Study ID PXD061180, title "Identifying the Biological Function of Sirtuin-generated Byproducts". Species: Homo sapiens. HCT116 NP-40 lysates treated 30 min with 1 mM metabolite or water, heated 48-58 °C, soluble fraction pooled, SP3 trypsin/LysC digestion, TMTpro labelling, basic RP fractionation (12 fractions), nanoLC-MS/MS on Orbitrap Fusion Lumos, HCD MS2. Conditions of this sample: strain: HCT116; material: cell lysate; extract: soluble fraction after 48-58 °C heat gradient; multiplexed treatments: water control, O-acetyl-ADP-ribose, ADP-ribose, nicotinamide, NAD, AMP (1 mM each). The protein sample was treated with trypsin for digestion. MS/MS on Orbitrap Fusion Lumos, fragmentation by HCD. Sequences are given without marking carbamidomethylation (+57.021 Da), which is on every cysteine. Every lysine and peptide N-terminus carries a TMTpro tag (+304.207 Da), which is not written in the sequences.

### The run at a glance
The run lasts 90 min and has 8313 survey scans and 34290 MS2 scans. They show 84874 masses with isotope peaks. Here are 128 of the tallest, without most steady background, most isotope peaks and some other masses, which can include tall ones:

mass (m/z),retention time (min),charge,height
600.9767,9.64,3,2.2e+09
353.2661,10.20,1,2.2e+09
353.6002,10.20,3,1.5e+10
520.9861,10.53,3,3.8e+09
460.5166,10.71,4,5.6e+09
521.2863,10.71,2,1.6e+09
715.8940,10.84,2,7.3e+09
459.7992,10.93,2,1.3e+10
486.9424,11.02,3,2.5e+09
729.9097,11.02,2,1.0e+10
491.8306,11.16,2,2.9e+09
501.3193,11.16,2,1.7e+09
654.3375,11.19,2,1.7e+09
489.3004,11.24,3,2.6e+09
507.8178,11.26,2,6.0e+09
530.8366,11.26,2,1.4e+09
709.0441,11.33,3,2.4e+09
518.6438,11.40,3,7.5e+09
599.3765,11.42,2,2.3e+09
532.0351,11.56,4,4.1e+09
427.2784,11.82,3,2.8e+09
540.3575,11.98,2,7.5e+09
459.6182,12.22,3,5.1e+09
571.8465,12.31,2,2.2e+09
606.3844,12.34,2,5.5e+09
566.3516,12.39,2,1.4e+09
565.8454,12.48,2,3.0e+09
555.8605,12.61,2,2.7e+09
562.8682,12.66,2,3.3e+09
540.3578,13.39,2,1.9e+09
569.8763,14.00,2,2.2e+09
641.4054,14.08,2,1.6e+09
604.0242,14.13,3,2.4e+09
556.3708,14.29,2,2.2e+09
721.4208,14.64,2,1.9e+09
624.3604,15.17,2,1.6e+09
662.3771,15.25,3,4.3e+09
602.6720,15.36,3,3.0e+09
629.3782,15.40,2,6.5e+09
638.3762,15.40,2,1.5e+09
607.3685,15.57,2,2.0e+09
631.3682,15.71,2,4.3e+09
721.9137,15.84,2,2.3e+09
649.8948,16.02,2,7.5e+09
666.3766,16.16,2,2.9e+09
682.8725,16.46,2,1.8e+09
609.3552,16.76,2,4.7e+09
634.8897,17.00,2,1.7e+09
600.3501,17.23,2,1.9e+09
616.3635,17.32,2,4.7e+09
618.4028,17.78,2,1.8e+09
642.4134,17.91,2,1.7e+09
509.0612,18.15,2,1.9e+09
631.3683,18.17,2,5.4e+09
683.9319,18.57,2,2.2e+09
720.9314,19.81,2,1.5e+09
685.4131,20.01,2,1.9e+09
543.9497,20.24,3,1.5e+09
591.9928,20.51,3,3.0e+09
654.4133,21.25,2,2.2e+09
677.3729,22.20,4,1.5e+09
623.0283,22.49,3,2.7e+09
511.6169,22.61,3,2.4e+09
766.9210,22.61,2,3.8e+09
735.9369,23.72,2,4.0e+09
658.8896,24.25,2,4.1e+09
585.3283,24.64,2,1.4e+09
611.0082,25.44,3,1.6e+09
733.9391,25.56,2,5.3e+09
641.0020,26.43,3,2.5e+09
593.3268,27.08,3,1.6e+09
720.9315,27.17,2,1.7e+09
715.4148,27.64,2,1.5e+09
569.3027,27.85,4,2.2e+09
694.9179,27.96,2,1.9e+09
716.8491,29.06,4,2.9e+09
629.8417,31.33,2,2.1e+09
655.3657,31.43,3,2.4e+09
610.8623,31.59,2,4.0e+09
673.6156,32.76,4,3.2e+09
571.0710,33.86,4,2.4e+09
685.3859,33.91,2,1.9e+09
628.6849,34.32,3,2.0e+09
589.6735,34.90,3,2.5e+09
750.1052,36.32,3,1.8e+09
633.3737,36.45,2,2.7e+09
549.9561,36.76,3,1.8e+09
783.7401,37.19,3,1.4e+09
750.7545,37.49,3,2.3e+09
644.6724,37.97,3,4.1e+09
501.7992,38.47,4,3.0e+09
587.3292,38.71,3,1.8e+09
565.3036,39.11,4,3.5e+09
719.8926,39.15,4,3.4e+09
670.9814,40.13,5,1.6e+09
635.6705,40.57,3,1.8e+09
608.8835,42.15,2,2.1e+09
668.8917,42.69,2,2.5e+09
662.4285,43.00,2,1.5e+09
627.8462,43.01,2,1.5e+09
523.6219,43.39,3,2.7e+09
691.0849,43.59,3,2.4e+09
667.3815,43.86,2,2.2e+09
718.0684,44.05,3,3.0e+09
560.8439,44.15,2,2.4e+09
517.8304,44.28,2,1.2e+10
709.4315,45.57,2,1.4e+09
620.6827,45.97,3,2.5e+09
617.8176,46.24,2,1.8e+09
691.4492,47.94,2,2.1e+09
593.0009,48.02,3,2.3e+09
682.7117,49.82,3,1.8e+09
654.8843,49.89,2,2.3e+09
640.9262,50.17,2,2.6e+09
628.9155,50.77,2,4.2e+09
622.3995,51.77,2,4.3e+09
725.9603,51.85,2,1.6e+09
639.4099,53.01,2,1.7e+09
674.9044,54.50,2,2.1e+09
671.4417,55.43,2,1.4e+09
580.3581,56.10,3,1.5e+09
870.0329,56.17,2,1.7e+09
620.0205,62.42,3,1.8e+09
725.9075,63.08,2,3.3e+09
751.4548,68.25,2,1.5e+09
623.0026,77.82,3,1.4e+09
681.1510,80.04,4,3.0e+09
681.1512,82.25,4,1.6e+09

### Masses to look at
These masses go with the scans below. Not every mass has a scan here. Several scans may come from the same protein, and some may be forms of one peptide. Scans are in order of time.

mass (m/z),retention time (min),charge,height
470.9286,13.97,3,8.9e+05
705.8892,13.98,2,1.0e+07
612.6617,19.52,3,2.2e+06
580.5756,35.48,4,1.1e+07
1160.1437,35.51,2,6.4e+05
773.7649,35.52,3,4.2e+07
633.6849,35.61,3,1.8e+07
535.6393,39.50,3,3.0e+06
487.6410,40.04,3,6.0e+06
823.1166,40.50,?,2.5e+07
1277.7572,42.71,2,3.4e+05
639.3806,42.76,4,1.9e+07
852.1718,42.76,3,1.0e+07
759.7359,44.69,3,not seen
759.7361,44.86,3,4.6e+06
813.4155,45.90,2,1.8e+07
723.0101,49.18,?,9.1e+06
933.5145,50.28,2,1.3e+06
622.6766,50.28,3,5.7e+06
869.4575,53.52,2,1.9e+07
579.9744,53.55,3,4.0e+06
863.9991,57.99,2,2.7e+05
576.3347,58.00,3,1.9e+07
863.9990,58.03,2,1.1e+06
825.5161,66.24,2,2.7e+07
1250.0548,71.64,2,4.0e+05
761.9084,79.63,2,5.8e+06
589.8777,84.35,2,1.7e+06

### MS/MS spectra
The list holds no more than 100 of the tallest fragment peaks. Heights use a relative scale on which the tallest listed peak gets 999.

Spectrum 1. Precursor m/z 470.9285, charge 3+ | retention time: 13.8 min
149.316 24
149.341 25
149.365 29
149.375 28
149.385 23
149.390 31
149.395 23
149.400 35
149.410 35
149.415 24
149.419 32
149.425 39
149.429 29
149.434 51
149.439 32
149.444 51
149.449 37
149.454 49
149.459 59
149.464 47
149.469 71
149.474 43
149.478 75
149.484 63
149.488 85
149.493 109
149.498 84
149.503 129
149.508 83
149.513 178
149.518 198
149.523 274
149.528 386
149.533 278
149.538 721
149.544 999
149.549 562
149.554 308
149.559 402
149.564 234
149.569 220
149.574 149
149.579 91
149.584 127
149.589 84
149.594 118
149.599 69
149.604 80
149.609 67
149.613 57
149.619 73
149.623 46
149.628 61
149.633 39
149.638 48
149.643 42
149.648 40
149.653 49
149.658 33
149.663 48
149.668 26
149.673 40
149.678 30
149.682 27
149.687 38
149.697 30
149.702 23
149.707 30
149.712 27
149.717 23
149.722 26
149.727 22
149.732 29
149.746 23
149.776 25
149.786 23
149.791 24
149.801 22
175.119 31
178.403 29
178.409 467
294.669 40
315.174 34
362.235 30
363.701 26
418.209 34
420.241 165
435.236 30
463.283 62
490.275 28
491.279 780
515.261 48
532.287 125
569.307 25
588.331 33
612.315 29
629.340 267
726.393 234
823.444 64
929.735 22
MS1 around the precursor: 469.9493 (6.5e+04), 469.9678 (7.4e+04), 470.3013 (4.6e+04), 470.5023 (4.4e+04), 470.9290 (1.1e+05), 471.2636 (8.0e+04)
Leading candidate: DAPPPPPPYR
How sure: high
Alternative assignments: nothing close
Protein: WAS/WASL-interacting protein family member 2 (WIPF2, Q8TF74)
Fragment ions: 175.119 -> y1, 315.174 -> y5^2+, 363.701 -> y6^2+, 418.209 -> y3-NH3, 420.241 -> b1, 435.236 -> y3, 463.283 -> a2, 491.279 -> b2, 515.261 -> y4-NH3, 532.287 -> y4, 588.331 -> b3, 612.315 -> y5-NH3, 629.340 -> y5, 726.393 -> y6, 823.444 -> y7

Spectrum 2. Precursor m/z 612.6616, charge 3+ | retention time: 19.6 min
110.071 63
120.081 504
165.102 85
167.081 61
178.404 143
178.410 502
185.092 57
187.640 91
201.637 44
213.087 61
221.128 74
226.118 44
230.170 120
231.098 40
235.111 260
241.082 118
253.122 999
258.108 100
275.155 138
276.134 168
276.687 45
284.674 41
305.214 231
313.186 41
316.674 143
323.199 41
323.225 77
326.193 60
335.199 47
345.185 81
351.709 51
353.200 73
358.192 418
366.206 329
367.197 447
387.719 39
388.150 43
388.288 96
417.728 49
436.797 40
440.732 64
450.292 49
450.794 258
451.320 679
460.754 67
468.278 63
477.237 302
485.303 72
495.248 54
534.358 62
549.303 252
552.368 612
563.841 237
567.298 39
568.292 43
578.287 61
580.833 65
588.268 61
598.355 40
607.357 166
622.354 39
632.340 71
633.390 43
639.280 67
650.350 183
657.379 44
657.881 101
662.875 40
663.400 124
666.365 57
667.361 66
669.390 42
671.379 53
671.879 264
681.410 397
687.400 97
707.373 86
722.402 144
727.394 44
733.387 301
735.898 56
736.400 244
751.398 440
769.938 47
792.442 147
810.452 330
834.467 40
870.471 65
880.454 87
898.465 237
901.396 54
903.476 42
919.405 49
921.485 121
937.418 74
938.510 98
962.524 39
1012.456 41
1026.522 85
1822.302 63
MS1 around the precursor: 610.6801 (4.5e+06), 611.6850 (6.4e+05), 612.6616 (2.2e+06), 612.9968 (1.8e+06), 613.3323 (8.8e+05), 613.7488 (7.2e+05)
Leading candidate: unassigned

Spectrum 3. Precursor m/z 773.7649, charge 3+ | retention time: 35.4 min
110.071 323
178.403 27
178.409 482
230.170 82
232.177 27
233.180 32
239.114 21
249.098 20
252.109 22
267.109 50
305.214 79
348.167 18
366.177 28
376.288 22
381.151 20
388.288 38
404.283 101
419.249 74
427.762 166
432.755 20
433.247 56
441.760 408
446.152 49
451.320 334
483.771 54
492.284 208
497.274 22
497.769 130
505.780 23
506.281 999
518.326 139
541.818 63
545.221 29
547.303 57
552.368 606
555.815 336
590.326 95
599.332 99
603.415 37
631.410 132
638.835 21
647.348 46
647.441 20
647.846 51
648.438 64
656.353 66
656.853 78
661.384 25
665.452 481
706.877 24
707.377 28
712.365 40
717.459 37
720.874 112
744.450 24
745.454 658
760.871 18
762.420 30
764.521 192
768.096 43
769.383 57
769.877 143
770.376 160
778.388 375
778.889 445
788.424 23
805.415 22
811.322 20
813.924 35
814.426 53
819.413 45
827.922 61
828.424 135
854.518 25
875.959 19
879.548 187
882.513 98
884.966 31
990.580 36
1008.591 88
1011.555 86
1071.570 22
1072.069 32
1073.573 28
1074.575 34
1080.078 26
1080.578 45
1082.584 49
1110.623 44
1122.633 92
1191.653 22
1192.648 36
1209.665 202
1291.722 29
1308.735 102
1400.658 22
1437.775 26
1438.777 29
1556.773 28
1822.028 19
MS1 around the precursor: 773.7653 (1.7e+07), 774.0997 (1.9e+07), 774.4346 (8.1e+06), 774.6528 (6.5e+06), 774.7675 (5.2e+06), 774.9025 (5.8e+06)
Leading candidate: VNLNHEVSNEDVLTK
How sure: high
Alternative assignments: nothing close
Protein: FAST kinase domain-containing protein 2, mitochondrial (FASTKD2, Q9NYY8)
Fragment ions: 110.071 -> H immonium, 239.114 -> internal-HE-CO, 249.098 -> internal-HE-H2O, 252.109 -> internal-NH, 267.109 -> internal-HE, 305.214 -> cleaved tag, 348.167 -> internal-HEV-H2O, 366.177 -> internal-HEV, 376.288 -> a1, 381.151 -> internal-NHE, 404.283 -> b1, 432.755 -> b5-H2O^2+, 433.247 -> b5-NH3^2+, 441.760 -> b5^2+, 446.152 -> internal-SNED, 451.320 -> y1, 497.274 -> b6-H2O^2+, 497.769 -> b6-NH3^2+, 506.281 -> b6^2+, 518.326 -> b2, 547.303 -> b7-NH3^2+, 552.368 -> y2, 555.815 -> b7^2+, 590.326 -> b8-H2O^2+, 599.332 -> b8^2+, 603.415 -> a3, 631.410 -> b3, 647.348 -> b9-H2O^2+, 647.441 -> y3-H2O, 647.846 -> b9-NH3^2+, 656.353 -> b9^2+, 656.853 -> b9^2+ isotope, 665.452 -> y3, 712.365 -> b10-NH3^2+, 717.459 -> a4, 720.874 -> b10^2+, 745.454 -> b4, 764.521 -> y4, 768.096 -> precursor-NH3^3+, 769.383 -> b11-H2O^2+, 769.877 -> b11-NH3^2+, 770.376 -> b11-NH3^2+ isotope, 778.388 -> b11^2+, 778.889 -> b11^2+ isotope, 819.413 -> b12-NH3^2+, 827.922 -> b12^2+, 854.518 -> a5, 875.959 -> b13-NH3^2+, 879.548 -> y5, 882.513 -> b5, 990.580 -> y6-H2O, 1008.591 -> y6, 1011.555 -> b6, 1110.623 -> b7, 1122.633 -> y7, 1191.653 -> y8-H2O, 1192.648 -> y8-NH3, 1209.665 -> y8, 1308.735 -> y9, 1437.775 -> y10, 1438.777 -> y10 isotope

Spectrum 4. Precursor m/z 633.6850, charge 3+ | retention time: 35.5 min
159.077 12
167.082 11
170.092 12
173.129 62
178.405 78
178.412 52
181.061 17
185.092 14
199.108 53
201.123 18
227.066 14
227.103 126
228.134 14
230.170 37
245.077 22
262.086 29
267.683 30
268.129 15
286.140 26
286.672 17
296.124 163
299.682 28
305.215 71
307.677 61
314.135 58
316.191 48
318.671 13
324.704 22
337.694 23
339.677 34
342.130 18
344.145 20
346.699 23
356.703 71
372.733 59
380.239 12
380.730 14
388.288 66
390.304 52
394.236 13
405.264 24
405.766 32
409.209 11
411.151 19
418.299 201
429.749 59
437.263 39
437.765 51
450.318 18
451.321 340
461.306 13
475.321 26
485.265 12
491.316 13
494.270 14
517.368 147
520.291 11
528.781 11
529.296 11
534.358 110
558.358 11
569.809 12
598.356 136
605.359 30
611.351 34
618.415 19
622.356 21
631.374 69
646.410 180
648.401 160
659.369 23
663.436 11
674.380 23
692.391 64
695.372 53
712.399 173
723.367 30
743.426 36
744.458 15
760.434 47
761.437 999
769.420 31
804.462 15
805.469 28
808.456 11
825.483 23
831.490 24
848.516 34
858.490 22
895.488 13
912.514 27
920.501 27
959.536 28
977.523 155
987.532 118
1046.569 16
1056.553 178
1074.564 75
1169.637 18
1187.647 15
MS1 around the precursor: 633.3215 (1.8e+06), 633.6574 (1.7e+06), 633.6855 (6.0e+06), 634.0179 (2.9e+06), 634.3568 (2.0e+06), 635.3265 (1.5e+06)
Leading candidate: IVEDPESLNM(ox)K
How sure: high
Alternative assignments: nothing close
Protein: FAST kinase domain-containing protein 2, mitochondrial (FASTKD2, Q9NYY8)
Fragment ions: 173.129 -> internal-SL-CO, 199.108 -> internal-PE-CO, 201.123 -> internal-SL, 227.066 -> internal-ED-H2O, 227.103 -> internal-PE, 228.134 -> internal-LN, 245.077 -> internal-ED, 262.086 -> internal-NM(ox), 267.683 -> y2-CH4SO^2+, 296.124 -> internal-PES-H2O, 299.682 -> y2^2+, 305.215 -> cleaved tag, 314.135 -> internal-PES, 324.704 -> y3-CH4SO^2+, 342.130 -> internal-EDP, 344.145 -> internal-VED, 356.703 -> y3^2+, 390.304 -> a1, 418.299 -> b1, 451.321 -> y1, 517.368 -> b2, 534.358 -> y2-CH4SO, 569.809 -> y7^2+, 598.356 -> y2, 618.415 -> a3, 646.410 -> b3, 648.401 -> y3-CH4SO, 695.372 -> y3-NH3, 712.399 -> y3, 743.426 -> b4-H2O, 761.437 -> b4, 808.456 -> y4-NH3, 825.483 -> y4, 848.516 -> y5-CH4SO, 858.490 -> b5, 895.488 -> y5-NH3, 912.514 -> y5, 959.536 -> a6, 987.532 -> b6, 1046.569 -> a7, 1056.553 -> b7-H2O, 1074.564 -> b7, 1169.637 -> b8-H2O, 1187.647 -> b8

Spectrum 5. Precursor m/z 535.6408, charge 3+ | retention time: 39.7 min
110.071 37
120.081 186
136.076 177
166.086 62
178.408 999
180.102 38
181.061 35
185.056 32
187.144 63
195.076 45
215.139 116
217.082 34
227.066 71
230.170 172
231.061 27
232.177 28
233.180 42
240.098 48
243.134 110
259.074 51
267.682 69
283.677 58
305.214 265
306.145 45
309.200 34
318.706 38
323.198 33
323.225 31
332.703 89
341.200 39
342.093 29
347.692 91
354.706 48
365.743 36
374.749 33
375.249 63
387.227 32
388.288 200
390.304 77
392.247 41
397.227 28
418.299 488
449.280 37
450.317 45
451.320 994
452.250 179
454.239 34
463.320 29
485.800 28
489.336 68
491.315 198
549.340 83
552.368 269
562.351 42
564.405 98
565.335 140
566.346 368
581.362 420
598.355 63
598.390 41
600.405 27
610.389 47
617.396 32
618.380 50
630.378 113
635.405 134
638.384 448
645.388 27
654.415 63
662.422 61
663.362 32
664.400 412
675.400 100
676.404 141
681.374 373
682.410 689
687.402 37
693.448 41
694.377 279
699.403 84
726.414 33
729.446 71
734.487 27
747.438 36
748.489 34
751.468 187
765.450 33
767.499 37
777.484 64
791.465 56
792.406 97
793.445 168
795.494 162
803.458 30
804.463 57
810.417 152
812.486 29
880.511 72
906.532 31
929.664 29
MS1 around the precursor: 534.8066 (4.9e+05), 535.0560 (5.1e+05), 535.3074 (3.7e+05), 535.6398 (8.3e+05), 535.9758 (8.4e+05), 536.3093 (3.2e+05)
Leading candidate: LYTLEDDK
How sure: high
Alternative assignments: nothing close
Protein: Acyl-coenzyme A thioesterase 11 (ACOT11, Q8WXI4)
Fragment ions: 136.076 -> Y immonium, 283.677 -> y2^2+, 305.214 -> cleaved tag, 390.304 -> a1, 418.299 -> b1, 451.320 -> y1, 566.346 -> y2, 581.362 -> b2, 654.415 -> a3, 663.362 -> y3-H2O, 664.400 -> b3-H2O, 681.374 -> y3, 682.410 -> b3, 767.499 -> a4, 777.484 -> b4-H2O, 792.406 -> y4-H2O, 795.494 -> b4, 810.417 -> y4, 906.532 -> b5-H2O

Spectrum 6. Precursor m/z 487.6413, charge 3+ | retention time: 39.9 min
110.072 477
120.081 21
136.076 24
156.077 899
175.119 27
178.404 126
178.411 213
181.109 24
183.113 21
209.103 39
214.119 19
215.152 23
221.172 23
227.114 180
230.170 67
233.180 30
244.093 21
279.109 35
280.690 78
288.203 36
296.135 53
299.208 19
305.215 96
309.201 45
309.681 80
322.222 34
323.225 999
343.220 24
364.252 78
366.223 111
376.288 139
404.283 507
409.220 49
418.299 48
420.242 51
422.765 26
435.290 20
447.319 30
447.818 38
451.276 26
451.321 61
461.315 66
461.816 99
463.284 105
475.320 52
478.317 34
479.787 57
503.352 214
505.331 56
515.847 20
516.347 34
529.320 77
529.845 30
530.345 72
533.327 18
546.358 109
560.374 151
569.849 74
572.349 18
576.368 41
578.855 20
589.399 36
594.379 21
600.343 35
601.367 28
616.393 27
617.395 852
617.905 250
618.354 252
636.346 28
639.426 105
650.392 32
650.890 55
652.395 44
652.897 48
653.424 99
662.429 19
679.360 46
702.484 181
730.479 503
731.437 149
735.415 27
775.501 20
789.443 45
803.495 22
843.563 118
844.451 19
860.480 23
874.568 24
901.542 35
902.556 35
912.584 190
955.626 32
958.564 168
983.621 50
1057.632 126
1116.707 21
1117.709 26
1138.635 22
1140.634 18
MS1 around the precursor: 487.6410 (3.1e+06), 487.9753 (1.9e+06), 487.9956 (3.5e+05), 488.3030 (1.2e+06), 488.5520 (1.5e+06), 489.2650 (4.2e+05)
Leading candidate: VVGQPQPK
How sure: fairly high
Alternative assignments: nothing close
Protein: Serine/threonine-protein kinase MAK (MAK, P20794)
Fragment ions: 305.215 -> cleaved tag, 376.288 -> a1, 404.283 -> b1, 451.276 -> y5^2+, 451.321 -> y1, 479.787 -> y6^2+, 503.352 -> b2, 529.320 -> y7^2+, 560.374 -> b3, 901.542 -> y5, 958.564 -> y6, 1057.632 -> y7

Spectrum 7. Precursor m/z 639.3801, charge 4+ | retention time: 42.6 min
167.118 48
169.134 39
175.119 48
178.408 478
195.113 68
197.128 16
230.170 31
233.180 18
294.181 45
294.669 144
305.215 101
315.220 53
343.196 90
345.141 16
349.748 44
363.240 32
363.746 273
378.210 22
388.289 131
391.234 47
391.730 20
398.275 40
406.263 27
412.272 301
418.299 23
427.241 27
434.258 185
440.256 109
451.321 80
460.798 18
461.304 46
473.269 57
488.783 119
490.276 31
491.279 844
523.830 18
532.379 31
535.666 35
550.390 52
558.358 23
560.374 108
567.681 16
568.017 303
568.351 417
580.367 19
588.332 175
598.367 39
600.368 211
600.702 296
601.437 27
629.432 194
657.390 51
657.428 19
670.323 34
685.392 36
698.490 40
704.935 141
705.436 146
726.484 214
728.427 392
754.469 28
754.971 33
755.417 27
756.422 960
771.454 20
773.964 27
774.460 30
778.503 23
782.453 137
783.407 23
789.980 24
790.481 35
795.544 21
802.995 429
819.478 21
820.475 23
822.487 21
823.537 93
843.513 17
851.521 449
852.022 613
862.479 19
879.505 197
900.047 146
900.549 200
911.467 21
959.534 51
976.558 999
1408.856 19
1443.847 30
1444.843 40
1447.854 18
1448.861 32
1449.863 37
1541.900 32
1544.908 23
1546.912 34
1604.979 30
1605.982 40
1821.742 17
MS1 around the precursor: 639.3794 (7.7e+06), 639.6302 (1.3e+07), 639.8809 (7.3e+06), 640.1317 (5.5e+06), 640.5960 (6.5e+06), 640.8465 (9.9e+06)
Leading candidate: EGPPAPPPVKPPPSPVNIR
How sure: high
Alternative assignments: nothing close
Protein: WAS/WASL-interacting protein family member 2 (WIPF2, Q8TF74)
Fragment ions: 167.118 -> internal-PP-CO, 169.134 -> internal-PV-CO, 175.119 -> y1, 195.113 -> internal-PP, 197.128 -> internal-PV, 294.181 -> internal-PPV, 305.215 -> cleaved tag, 391.234 -> internal-PPPV, 391.730 -> y7^2+, 406.263 -> a1, 434.258 -> b1, 440.256 -> y8^2+, 473.269 -> b2-H2O, 488.783 -> y9^2+, 491.279 -> b2, 532.379 -> internal-VK, 535.666 -> y12^3+, 568.017 -> y13^3+, 568.351 -> y13^3+ isotope, 588.332 -> b3, 598.367 -> y5, 600.368 -> y14^3+, 600.702 -> y14^3+ isotope, 629.432 -> internal-PVK, 657.390 -> a4, 685.392 -> b4, 704.935 -> y10^2+, 705.436 -> y10^2+ isotope, 726.484 -> internal-PPVK, 728.427 -> a5, 754.469 -> y11^2+, 754.971 -> y11^2+ isotope, 756.422 -> b5, 782.453 -> y7, 789.980 -> b10^2+, 790.481 -> b10^2+ isotope, 802.995 -> y12^2+, 823.537 -> internal-PPPVK, 851.521 -> y13^2+, 852.022 -> y13^2+ isotope, 862.479 -> y8-NH3, 879.505 -> y8, 900.047 -> y14^2+, 900.549 -> y14^2+ isotope, 959.534 -> y9-NH3, 976.558 -> y9, 1408.856 -> y10, 1604.979 -> y12, 1605.982 -> y12 isotope

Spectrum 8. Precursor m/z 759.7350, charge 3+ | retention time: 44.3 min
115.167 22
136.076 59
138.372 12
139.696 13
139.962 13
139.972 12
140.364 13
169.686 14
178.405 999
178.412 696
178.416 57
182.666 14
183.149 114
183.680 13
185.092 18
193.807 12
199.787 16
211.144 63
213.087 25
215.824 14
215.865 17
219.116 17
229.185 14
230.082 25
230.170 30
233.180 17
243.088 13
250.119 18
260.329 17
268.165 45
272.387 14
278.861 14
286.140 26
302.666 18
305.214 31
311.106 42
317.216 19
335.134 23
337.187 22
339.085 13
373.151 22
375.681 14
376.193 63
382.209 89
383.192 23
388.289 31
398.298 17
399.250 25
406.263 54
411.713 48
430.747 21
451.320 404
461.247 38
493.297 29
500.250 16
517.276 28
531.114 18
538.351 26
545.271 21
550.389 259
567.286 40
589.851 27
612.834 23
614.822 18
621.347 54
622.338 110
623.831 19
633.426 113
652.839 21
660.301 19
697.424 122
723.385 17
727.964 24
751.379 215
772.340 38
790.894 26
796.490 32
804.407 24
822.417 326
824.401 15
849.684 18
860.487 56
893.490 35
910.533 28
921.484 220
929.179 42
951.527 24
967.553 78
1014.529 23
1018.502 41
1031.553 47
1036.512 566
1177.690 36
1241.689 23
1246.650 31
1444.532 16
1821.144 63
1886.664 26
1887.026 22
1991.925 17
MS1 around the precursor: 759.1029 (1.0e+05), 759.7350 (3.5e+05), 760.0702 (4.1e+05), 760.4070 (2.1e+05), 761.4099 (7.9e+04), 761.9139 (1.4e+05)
Leading candidate: TSEEAVDPLGNYM(ox)VK
How sure: high
Alternative assignments: nothing close
Protein: Sperm-associated antigen 5 (SPAG5, Q96R06)
Fragment ions: 136.076 -> Y immonium, 183.149 -> internal-PL-CO, 185.092 -> internal-DP-CO, 211.144 -> internal-PL, 213.087 -> internal-DP, 268.165 -> internal-PLG, 286.140 -> internal-AVD, 305.214 -> cleaved tag, 311.106 -> internal-YM(ox), 335.134 -> internal-GNY, 382.209 -> internal-PLGN, 383.192 -> internal-AVDP, 406.263 -> b1, 430.747 -> y4^2+, 451.320 -> y1, 493.297 -> b2, 545.271 -> internal-PLGNY, 550.389 -> y2, 612.834 -> y8-NH3^2+, 621.347 -> y8^2+, 622.338 -> b3, 633.426 -> y3-CH4SO, 697.424 -> y3, 723.385 -> a4, 751.379 -> b4, 796.490 -> y4-CH4SO, 804.407 -> b5-H2O, 822.417 -> b5, 860.487 -> y4, 893.490 -> a6, 910.533 -> y5-CH4SO, 921.484 -> b6, 967.553 -> y6-CH4SO, 1014.529 -> y6-NH3, 1018.502 -> b7-H2O, 1031.553 -> y6, 1036.512 -> b7, 1177.690 -> y8-CH4SO, 1241.689 -> y8, 1246.650 -> b9

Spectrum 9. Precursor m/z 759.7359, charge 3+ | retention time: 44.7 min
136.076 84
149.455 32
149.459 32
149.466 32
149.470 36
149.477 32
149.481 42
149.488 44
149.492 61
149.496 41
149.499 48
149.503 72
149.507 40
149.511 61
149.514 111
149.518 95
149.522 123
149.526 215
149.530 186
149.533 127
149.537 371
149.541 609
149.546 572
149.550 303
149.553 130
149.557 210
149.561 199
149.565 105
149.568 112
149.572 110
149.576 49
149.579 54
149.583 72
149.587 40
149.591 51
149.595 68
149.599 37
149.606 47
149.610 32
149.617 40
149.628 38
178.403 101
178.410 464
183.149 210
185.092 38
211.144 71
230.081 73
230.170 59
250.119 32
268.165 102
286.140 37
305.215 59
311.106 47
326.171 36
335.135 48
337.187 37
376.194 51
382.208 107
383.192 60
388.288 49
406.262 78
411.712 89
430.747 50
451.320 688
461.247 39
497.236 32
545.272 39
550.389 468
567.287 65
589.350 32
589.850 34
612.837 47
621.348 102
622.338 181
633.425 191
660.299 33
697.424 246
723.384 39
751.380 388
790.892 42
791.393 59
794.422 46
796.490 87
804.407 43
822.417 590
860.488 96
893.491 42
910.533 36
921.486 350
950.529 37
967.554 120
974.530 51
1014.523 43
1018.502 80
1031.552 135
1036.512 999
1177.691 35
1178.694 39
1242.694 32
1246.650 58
The same precursor as scan 8 and at about the same time. The peaks in common include that scan's b9, y1, y2, y3, y4, y4^2+, y6 and y8^2+.
Leading candidate: TSEEAVDPLGNYM(ox)VK
How sure: high
Alternative assignments: nothing close
Protein: Sperm-associated antigen 5 (SPAG5, Q96R06)
Fragment ions: 136.076 -> Y immonium, 268.165 -> internal-PLG, 286.140 -> internal-AVD, 305.215 -> cleaved tag, 326.171 -> internal-DPL, 335.135 -> internal-GNY, 382.208 -> internal-PLGN, 383.192 -> internal-AVDP, 406.262 -> b1, 430.747 -> y4^2+, 451.320 -> y1, 545.272 -> internal-PLGNY, 550.389 -> y2, 589.350 -> y8-CH4SO^2+, 589.850 -> y8-CH4SO^2+ isotope, 612.837 -> y8-NH3^2+, 621.348 -> y8^2+, 622.338 -> b3, 633.425 -> y3-CH4SO, 697.424 -> y3, 723.384 -> a4, 751.380 -> b4, 794.422 -> a5, 796.490 -> y4-CH4SO, 804.407 -> b5-H2O, 822.417 -> b5, 860.488 -> y4, 893.491 -> a6, 910.533 -> y5-CH4SO, 921.486 -> b6, 967.554 -> y6-CH4SO, 974.530 -> y5, 1014.523 -> y6-NH3, 1018.502 -> b7-H2O, 1031.552 -> y6, 1036.512 -> b7, 1177.691 -> y8-CH4SO, 1178.694 -> y8-CH4SO isotope, 1246.650 -> b9

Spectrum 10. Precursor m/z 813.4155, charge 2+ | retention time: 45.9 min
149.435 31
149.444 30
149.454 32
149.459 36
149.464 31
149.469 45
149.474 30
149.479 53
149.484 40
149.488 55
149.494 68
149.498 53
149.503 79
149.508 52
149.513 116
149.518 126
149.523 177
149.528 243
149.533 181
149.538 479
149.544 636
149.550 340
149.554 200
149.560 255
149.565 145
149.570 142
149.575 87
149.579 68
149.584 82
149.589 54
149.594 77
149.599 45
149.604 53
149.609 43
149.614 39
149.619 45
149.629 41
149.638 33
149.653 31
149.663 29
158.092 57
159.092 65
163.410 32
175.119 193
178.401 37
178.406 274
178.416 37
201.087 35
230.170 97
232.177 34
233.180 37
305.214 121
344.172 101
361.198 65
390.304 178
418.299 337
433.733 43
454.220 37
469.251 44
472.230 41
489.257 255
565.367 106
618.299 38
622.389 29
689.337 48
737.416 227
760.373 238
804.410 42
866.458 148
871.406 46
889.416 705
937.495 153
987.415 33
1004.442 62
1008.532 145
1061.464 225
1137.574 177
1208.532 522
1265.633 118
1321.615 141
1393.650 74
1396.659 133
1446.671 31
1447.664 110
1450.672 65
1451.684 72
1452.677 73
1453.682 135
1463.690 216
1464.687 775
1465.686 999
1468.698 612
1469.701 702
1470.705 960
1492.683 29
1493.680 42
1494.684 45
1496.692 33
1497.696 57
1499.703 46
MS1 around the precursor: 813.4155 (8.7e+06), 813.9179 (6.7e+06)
Leading candidate: LFGDEAAEQWR
How sure: high
Alternative assignments: nothing close
Protein: Peroxisomal leader peptide-processing protease (TYSND1, Q2T9J0)
Fragment ions: 158.092 -> y1-NH3, 159.092 -> W immonium, 175.119 -> y1, 305.214 -> cleaved tag, 344.172 -> y2-NH3, 361.198 -> y2, 390.304 -> a1, 418.299 -> b1, 472.230 -> y3-NH3, 489.257 -> y3, 565.367 -> b2, 618.299 -> y4, 622.389 -> b3, 689.337 -> y5, 737.416 -> b4, 760.373 -> y6, 804.410 -> precursor-H2O^2+, 866.458 -> b5, 871.406 -> y7-H2O, 889.416 -> y7, 937.495 -> b6, 987.415 -> y8-NH3, 1004.442 -> y8, 1008.532 -> b7, 1061.464 -> y9, 1137.574 -> b8, 1208.532 -> y10, 1265.633 -> b9

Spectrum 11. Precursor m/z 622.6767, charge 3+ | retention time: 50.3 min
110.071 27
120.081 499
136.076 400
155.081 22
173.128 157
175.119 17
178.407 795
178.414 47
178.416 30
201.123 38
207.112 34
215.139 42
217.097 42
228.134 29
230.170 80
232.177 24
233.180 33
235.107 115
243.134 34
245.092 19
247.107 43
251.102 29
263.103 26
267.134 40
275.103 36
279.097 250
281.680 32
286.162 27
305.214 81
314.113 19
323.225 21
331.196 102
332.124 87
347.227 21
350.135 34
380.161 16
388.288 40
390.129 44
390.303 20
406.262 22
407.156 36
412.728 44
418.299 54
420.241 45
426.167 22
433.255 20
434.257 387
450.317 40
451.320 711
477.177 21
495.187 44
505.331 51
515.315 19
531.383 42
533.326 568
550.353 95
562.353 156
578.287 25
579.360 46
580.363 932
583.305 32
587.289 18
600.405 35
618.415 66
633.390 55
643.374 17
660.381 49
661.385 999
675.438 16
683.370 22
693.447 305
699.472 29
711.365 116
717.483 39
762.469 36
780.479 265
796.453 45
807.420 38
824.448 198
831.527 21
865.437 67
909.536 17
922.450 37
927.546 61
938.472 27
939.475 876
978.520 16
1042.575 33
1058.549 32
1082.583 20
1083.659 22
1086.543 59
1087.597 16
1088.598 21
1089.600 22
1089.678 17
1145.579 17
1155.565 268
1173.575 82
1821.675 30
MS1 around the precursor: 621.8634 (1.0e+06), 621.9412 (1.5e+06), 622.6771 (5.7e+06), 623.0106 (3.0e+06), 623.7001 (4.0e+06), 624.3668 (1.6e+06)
Leading candidate: EVQYDFSLEK
How sure: high
Alternative assignments: nothing close
Protein: Ubiquitin-associated protein 1 (UBAP1, Q9NZ09)
Fragment ions: 120.081 -> F immonium, 136.076 -> Y immonium, 173.128 -> internal-SL-CO, 201.123 -> internal-SL, 207.112 -> internal-FS-CO, 215.139 -> internal-LE-CO, 217.097 -> internal-FS-H2O, 228.134 -> internal-VQ, 235.107 -> internal-FS, 243.134 -> internal-LE, 251.102 -> internal-YD-CO, 263.103 -> internal-DF, 279.097 -> internal-YD, 281.680 -> y2-H2O^2+, 305.214 -> cleaved tag, 332.124 -> internal-DFS-H2O, 347.227 -> y3^2+, 350.135 -> internal-DFS, 406.262 -> a1, 407.156 -> internal-QYD, 426.167 -> internal-YDF, 434.257 -> b1, 451.320 -> y1, 505.331 -> a2, 515.315 -> b2-H2O, 533.326 -> b2, 562.353 -> y2-H2O, 580.363 -> y2, 633.390 -> a3, 643.374 -> b3-H2O, 661.385 -> b3, 675.438 -> y3-H2O, 693.447 -> y3, 762.469 -> y4-H2O, 780.479 -> y4, 796.453 -> a4, 807.420 -> b4-NH3, 824.448 -> b4, 909.536 -> y5-H2O, 922.450 -> b5-NH3, 927.546 -> y5, 939.475 -> b5, 1042.575 -> y6, 1058.549 -> a6, 1086.543 -> b6, 1145.579 -> a7, 1155.565 -> b7-H2O, 1173.575 -> b7

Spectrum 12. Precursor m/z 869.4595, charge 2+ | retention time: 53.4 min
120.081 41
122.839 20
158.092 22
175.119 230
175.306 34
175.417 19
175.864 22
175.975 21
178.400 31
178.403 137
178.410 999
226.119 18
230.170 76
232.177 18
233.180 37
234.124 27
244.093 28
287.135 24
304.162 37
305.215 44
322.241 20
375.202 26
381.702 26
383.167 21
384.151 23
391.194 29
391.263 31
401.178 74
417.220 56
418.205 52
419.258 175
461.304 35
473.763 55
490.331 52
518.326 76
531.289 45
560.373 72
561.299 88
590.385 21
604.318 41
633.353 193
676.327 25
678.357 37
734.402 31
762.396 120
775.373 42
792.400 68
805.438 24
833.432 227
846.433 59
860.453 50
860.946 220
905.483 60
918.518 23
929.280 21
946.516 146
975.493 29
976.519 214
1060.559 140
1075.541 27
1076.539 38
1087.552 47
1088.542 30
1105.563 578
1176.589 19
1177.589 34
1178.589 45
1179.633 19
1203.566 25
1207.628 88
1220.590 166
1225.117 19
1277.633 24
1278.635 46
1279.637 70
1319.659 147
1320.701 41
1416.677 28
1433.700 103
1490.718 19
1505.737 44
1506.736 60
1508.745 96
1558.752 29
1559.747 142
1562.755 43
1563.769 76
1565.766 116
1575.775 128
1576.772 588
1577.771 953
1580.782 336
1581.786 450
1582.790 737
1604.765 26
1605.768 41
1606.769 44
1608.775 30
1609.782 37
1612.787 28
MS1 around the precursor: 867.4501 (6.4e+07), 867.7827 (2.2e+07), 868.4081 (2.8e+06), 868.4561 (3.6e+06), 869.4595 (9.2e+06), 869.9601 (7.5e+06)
Leading candidate: NVDEAINFINER
How sure: high
Alternative assignments: nothing close
Protein: Aldehyde dehydrogenase family 3 member A2 (ALDH3A2, P51648)
Fragment ions: 120.081 -> F immonium, 158.092 -> y1-NH3, 175.119 -> y1, 287.135 -> y2-NH3, 304.162 -> y2, 305.215 -> cleaved tag, 375.202 -> internal-INF, 391.263 -> a1, 401.178 -> y3-NH3, 418.205 -> y3, 419.258 -> b1, 490.331 -> a2, 518.326 -> b2, 531.289 -> y4, 633.353 -> b3, 678.357 -> y5, 734.402 -> a4, 762.396 -> b4, 775.373 -> y6-NH3, 792.400 -> y6, 805.438 -> a5, 833.432 -> b5, 860.453 -> precursor-H2O^2+, 860.946 -> precursor-NH3^2+, 905.483 -> y7, 918.518 -> a6, 946.516 -> b6, 976.519 -> y8, 1060.559 -> b7, 1087.552 -> y9-H2O, 1088.542 -> y9-NH3, 1105.563 -> y9, 1179.633 -> a8, 1203.566 -> y10-NH3, 1207.628 -> b8, 1220.590 -> y10, 1319.659 -> y11, 1320.701 -> b9

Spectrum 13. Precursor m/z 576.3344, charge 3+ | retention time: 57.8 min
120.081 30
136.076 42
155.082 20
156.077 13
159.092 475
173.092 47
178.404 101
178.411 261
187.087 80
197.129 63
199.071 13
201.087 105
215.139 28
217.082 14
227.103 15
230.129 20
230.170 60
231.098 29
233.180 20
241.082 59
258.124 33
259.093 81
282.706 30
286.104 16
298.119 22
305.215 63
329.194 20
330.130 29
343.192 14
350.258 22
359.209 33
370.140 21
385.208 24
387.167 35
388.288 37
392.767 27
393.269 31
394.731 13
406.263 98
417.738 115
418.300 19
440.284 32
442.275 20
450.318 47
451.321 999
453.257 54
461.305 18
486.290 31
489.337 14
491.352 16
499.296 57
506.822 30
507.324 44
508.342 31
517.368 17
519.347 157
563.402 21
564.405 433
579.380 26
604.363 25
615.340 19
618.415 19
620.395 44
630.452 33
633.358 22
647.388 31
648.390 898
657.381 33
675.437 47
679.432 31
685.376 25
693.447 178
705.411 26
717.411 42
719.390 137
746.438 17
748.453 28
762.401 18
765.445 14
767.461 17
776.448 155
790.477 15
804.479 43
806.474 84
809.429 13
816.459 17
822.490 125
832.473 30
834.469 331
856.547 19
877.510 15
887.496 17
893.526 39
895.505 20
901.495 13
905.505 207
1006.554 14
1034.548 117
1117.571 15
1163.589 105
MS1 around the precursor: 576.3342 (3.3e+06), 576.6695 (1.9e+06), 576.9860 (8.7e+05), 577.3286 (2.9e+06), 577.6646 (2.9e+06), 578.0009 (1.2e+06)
Leading candidate: TIEWAEEIK
How sure: high
Alternative assignments: nothing close
Protein: Ubiquitin-associated protein 1 (UBAP1, Q9NZ09)
Fragment ions: 159.092 -> W immonium, 173.092 -> internal-AE-CO, 201.087 -> internal-AE, 230.129 -> internal-WA-CO, 231.098 -> internal-EE-CO, 241.082 -> internal-EE-H2O, 258.124 -> internal-WA, 259.093 -> internal-EE, 282.706 -> y2^2+, 305.215 -> cleaved tag, 330.130 -> internal-AEE, 387.167 -> internal-EWA, 406.263 -> b1, 451.321 -> y1, 491.352 -> a2, 519.347 -> b2, 564.405 -> y2, 620.395 -> a3, 648.390 -> b3, 675.437 -> y3-H2O, 693.447 -> y3, 804.479 -> y4-H2O, 806.474 -> a4, 816.459 -> b4-H2O, 822.490 -> y4, 834.469 -> b4, 877.510 -> a5, 887.496 -> b5-H2O, 893.526 -> y5, 905.505 -> b5, 1006.554 -> a6, 1034.548 -> b6, 1163.589 -> b7

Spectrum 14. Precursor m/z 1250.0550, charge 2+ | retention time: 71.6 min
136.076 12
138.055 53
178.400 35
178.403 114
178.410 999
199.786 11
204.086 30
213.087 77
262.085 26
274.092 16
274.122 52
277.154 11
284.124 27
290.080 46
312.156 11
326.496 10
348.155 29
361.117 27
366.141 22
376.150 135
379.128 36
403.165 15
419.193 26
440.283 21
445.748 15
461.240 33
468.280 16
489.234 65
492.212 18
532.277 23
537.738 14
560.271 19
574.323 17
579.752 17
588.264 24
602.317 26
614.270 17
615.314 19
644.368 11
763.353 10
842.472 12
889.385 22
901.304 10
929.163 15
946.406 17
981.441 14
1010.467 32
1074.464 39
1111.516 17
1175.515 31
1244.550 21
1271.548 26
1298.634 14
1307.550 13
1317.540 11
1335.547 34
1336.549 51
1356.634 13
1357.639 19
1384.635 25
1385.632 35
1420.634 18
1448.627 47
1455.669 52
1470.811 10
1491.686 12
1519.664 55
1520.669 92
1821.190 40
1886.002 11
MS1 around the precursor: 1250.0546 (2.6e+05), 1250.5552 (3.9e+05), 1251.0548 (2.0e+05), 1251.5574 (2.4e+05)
Leading candidate: YM(ox)NCGQTCIAPDYILCEA
How sure: fairly high
Alternative assignments: nothing close
Protein: Aldehyde dehydrogenase family 3 member A2 (ALDH3A2, P51648)
Fragment ions: 136.076 -> Y immonium, 361.117 -> y3-H2O, 379.128 -> y3, 440.283 -> a1, 468.280 -> b1, 492.212 -> y4, 615.314 -> b2, 889.385 -> b4, 946.406 -> b5, 1010.467 -> b6-CH4SO, 1074.464 -> b6, 1111.516 -> b7-CH4SO, 1175.515 -> b7, 1271.548 -> b8-CH4SO, 1307.550 -> a8, 1317.540 -> b8-H2O, 1335.547 -> b8, 1336.549 -> b8 isotope, 1384.635 -> b9-CH4SO, 1385.632 -> b9-CH4SO isotope, 1420.634 -> a9, 1448.627 -> b9, 1455.669 -> b10-CH4SO, 1519.664 -> b10, 1520.669 -> b10 isotope

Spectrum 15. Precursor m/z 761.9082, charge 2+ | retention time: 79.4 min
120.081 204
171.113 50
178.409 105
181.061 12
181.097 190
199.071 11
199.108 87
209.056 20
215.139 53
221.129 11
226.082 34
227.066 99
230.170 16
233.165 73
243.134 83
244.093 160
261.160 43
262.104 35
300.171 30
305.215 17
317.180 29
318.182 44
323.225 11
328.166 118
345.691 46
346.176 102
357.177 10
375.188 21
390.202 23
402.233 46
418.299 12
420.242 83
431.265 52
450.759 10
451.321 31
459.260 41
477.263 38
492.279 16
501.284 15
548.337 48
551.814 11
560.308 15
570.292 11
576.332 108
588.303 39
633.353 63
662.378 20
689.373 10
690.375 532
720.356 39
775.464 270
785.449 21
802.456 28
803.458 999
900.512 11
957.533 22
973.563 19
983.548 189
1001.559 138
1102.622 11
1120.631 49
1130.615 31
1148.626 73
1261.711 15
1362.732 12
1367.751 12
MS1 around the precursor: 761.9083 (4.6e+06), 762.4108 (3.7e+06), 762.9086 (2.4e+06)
Leading candidate: DGVGGLPTFLEN
How sure: high
Alternative assignments: nothing close
Protein: U8 snoRNA-decapping enzyme (NUDT16, Q96DE0)
Fragment ions: 120.081 -> F immonium, 171.113 -> internal-GL, 181.097 -> internal-PT-H2O, 199.108 -> internal-PT, 215.139 -> internal-LE-CO, 233.165 -> internal-FL-CO, 243.134 -> internal-LE, 244.093 -> y2-H2O, 261.160 -> internal-FL, 262.104 -> y2, 305.215 -> cleaved tag, 328.166 -> internal-PTF-H2O, 346.176 -> internal-PTF, 357.177 -> y3-H2O, 375.188 -> y3, 390.202 -> internal-FLE, 420.242 -> b1, 459.260 -> internal-LPTF, 477.263 -> b2, 548.337 -> a3, 576.332 -> b3, 588.303 -> internal-PTFLE, 633.353 -> b4, 662.378 -> a5, 690.375 -> b5, 720.356 -> y6, 775.464 -> a6, 785.449 -> b6-H2O, 803.458 -> b6, 900.512 -> b7, 973.563 -> a8, 983.548 -> b8-H2O, 1001.559 -> b8, 1120.631 -> a9, 1130.615 -> b9-H2O, 1148.626 -> b9, 1261.711 -> b10

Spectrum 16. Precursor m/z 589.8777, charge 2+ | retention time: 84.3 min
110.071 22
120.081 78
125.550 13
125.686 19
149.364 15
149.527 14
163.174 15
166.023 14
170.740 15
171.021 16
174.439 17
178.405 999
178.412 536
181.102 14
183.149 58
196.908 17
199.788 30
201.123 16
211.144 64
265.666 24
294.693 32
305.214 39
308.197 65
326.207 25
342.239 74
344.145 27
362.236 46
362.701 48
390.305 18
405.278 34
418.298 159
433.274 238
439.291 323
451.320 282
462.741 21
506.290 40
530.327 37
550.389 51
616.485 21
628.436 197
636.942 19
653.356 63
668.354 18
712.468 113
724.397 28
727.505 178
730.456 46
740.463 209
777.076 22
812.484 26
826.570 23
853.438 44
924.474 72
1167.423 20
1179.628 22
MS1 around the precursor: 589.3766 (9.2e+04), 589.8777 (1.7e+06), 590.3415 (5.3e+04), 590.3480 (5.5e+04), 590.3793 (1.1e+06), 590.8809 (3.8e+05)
Leading candidate: GAPPLPPIL
How sure: high
Alternative assignments: nothing close
Protein: WAS/WASL-interacting protein family member 2 (WIPF2, Q8TF74)
Fragment ions: 305.214 -> cleaved tag, 308.197 -> internal-PPL, 342.239 -> y3, 362.236 -> b1, 405.278 -> a2, 433.274 -> b2, 439.291 -> y4, 530.327 -> b3, 712.468 -> a5, 740.463 -> b5

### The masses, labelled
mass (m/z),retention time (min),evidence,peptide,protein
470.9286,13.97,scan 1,DAPPPPPPYR,WIPF2
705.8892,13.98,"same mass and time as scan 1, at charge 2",DAPPPPPPYR,WIPF2
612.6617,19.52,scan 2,not assigned,-
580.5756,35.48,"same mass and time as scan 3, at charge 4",VNLNHEVSNEDVLTK,FASTKD2
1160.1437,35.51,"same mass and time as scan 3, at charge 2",VNLNHEVSNEDVLTK,FASTKD2
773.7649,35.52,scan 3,VNLNHEVSNEDVLTK,FASTKD2
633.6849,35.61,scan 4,IVEDPESLNM(ox)K,FASTKD2
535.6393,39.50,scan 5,LYTLEDDK,ACOT11
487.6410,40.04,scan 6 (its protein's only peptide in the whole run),VVGQPQPK,MAK (rests on one peptide)
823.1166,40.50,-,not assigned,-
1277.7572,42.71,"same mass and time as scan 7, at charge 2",EGPPAPPPVKPPPSPVNIR,WIPF2
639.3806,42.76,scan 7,EGPPAPPPVKPPPSPVNIR,WIPF2
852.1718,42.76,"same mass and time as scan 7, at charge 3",EGPPAPPPVKPPPSPVNIR,WIPF2
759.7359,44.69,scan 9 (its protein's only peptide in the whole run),TSEEAVDPLGNYM(ox)VK,SPAG5 (rests on one peptide)
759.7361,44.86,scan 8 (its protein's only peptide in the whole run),TSEEAVDPLGNYM(ox)VK,SPAG5 (rests on one peptide)
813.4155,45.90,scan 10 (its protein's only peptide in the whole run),LFGDEAAEQWR,TYSND1 (rests on one peptide)
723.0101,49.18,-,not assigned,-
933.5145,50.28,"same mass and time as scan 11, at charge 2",EVQYDFSLEK,UBAP1
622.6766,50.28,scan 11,EVQYDFSLEK,UBAP1
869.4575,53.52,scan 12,NVDEAINFINER,ALDH3A2
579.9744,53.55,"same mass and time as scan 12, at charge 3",NVDEAINFINER,ALDH3A2
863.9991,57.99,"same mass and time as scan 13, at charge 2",TIEWAEEIK,UBAP1
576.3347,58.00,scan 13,TIEWAEEIK,UBAP1
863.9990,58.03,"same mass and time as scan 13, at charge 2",TIEWAEEIK,UBAP1
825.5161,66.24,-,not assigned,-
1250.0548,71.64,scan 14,YM(ox)NCGQTCIAPDYILCEA,ALDH3A2
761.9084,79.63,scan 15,DGVGGLPTFLEN,NUDT16
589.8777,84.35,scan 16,GAPPLPPIL,WIPF2

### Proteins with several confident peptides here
- Scans 1, 7 and 16: 3 peptides of WAS/WASL-interacting protein family member 2 (WIPF2, Q8TF74). These scans cover residues 222-240, 338-347 and 431-439 of its 440 residues.
- Scans 3 and 4: 2 peptides of FAST kinase domain-containing protein 2, mitochondrial (FASTKD2, Q9NYY8). These scans cover residues 133-147 and 444-454 of its 710 residues.
- Scans 11 and 13: 2 peptides of Ubiquitin-associated protein 1 (UBAP1, Q9NZ09). These scans cover residues 51-60 and 62-70 of its 502 residues.
- Scans 12 and 14: 2 peptides of Aldehyde dehydrogenase family 3 member A2 (ALDH3A2, P51648). These scans cover residues 234-251 and 344-355 of its 485 residues.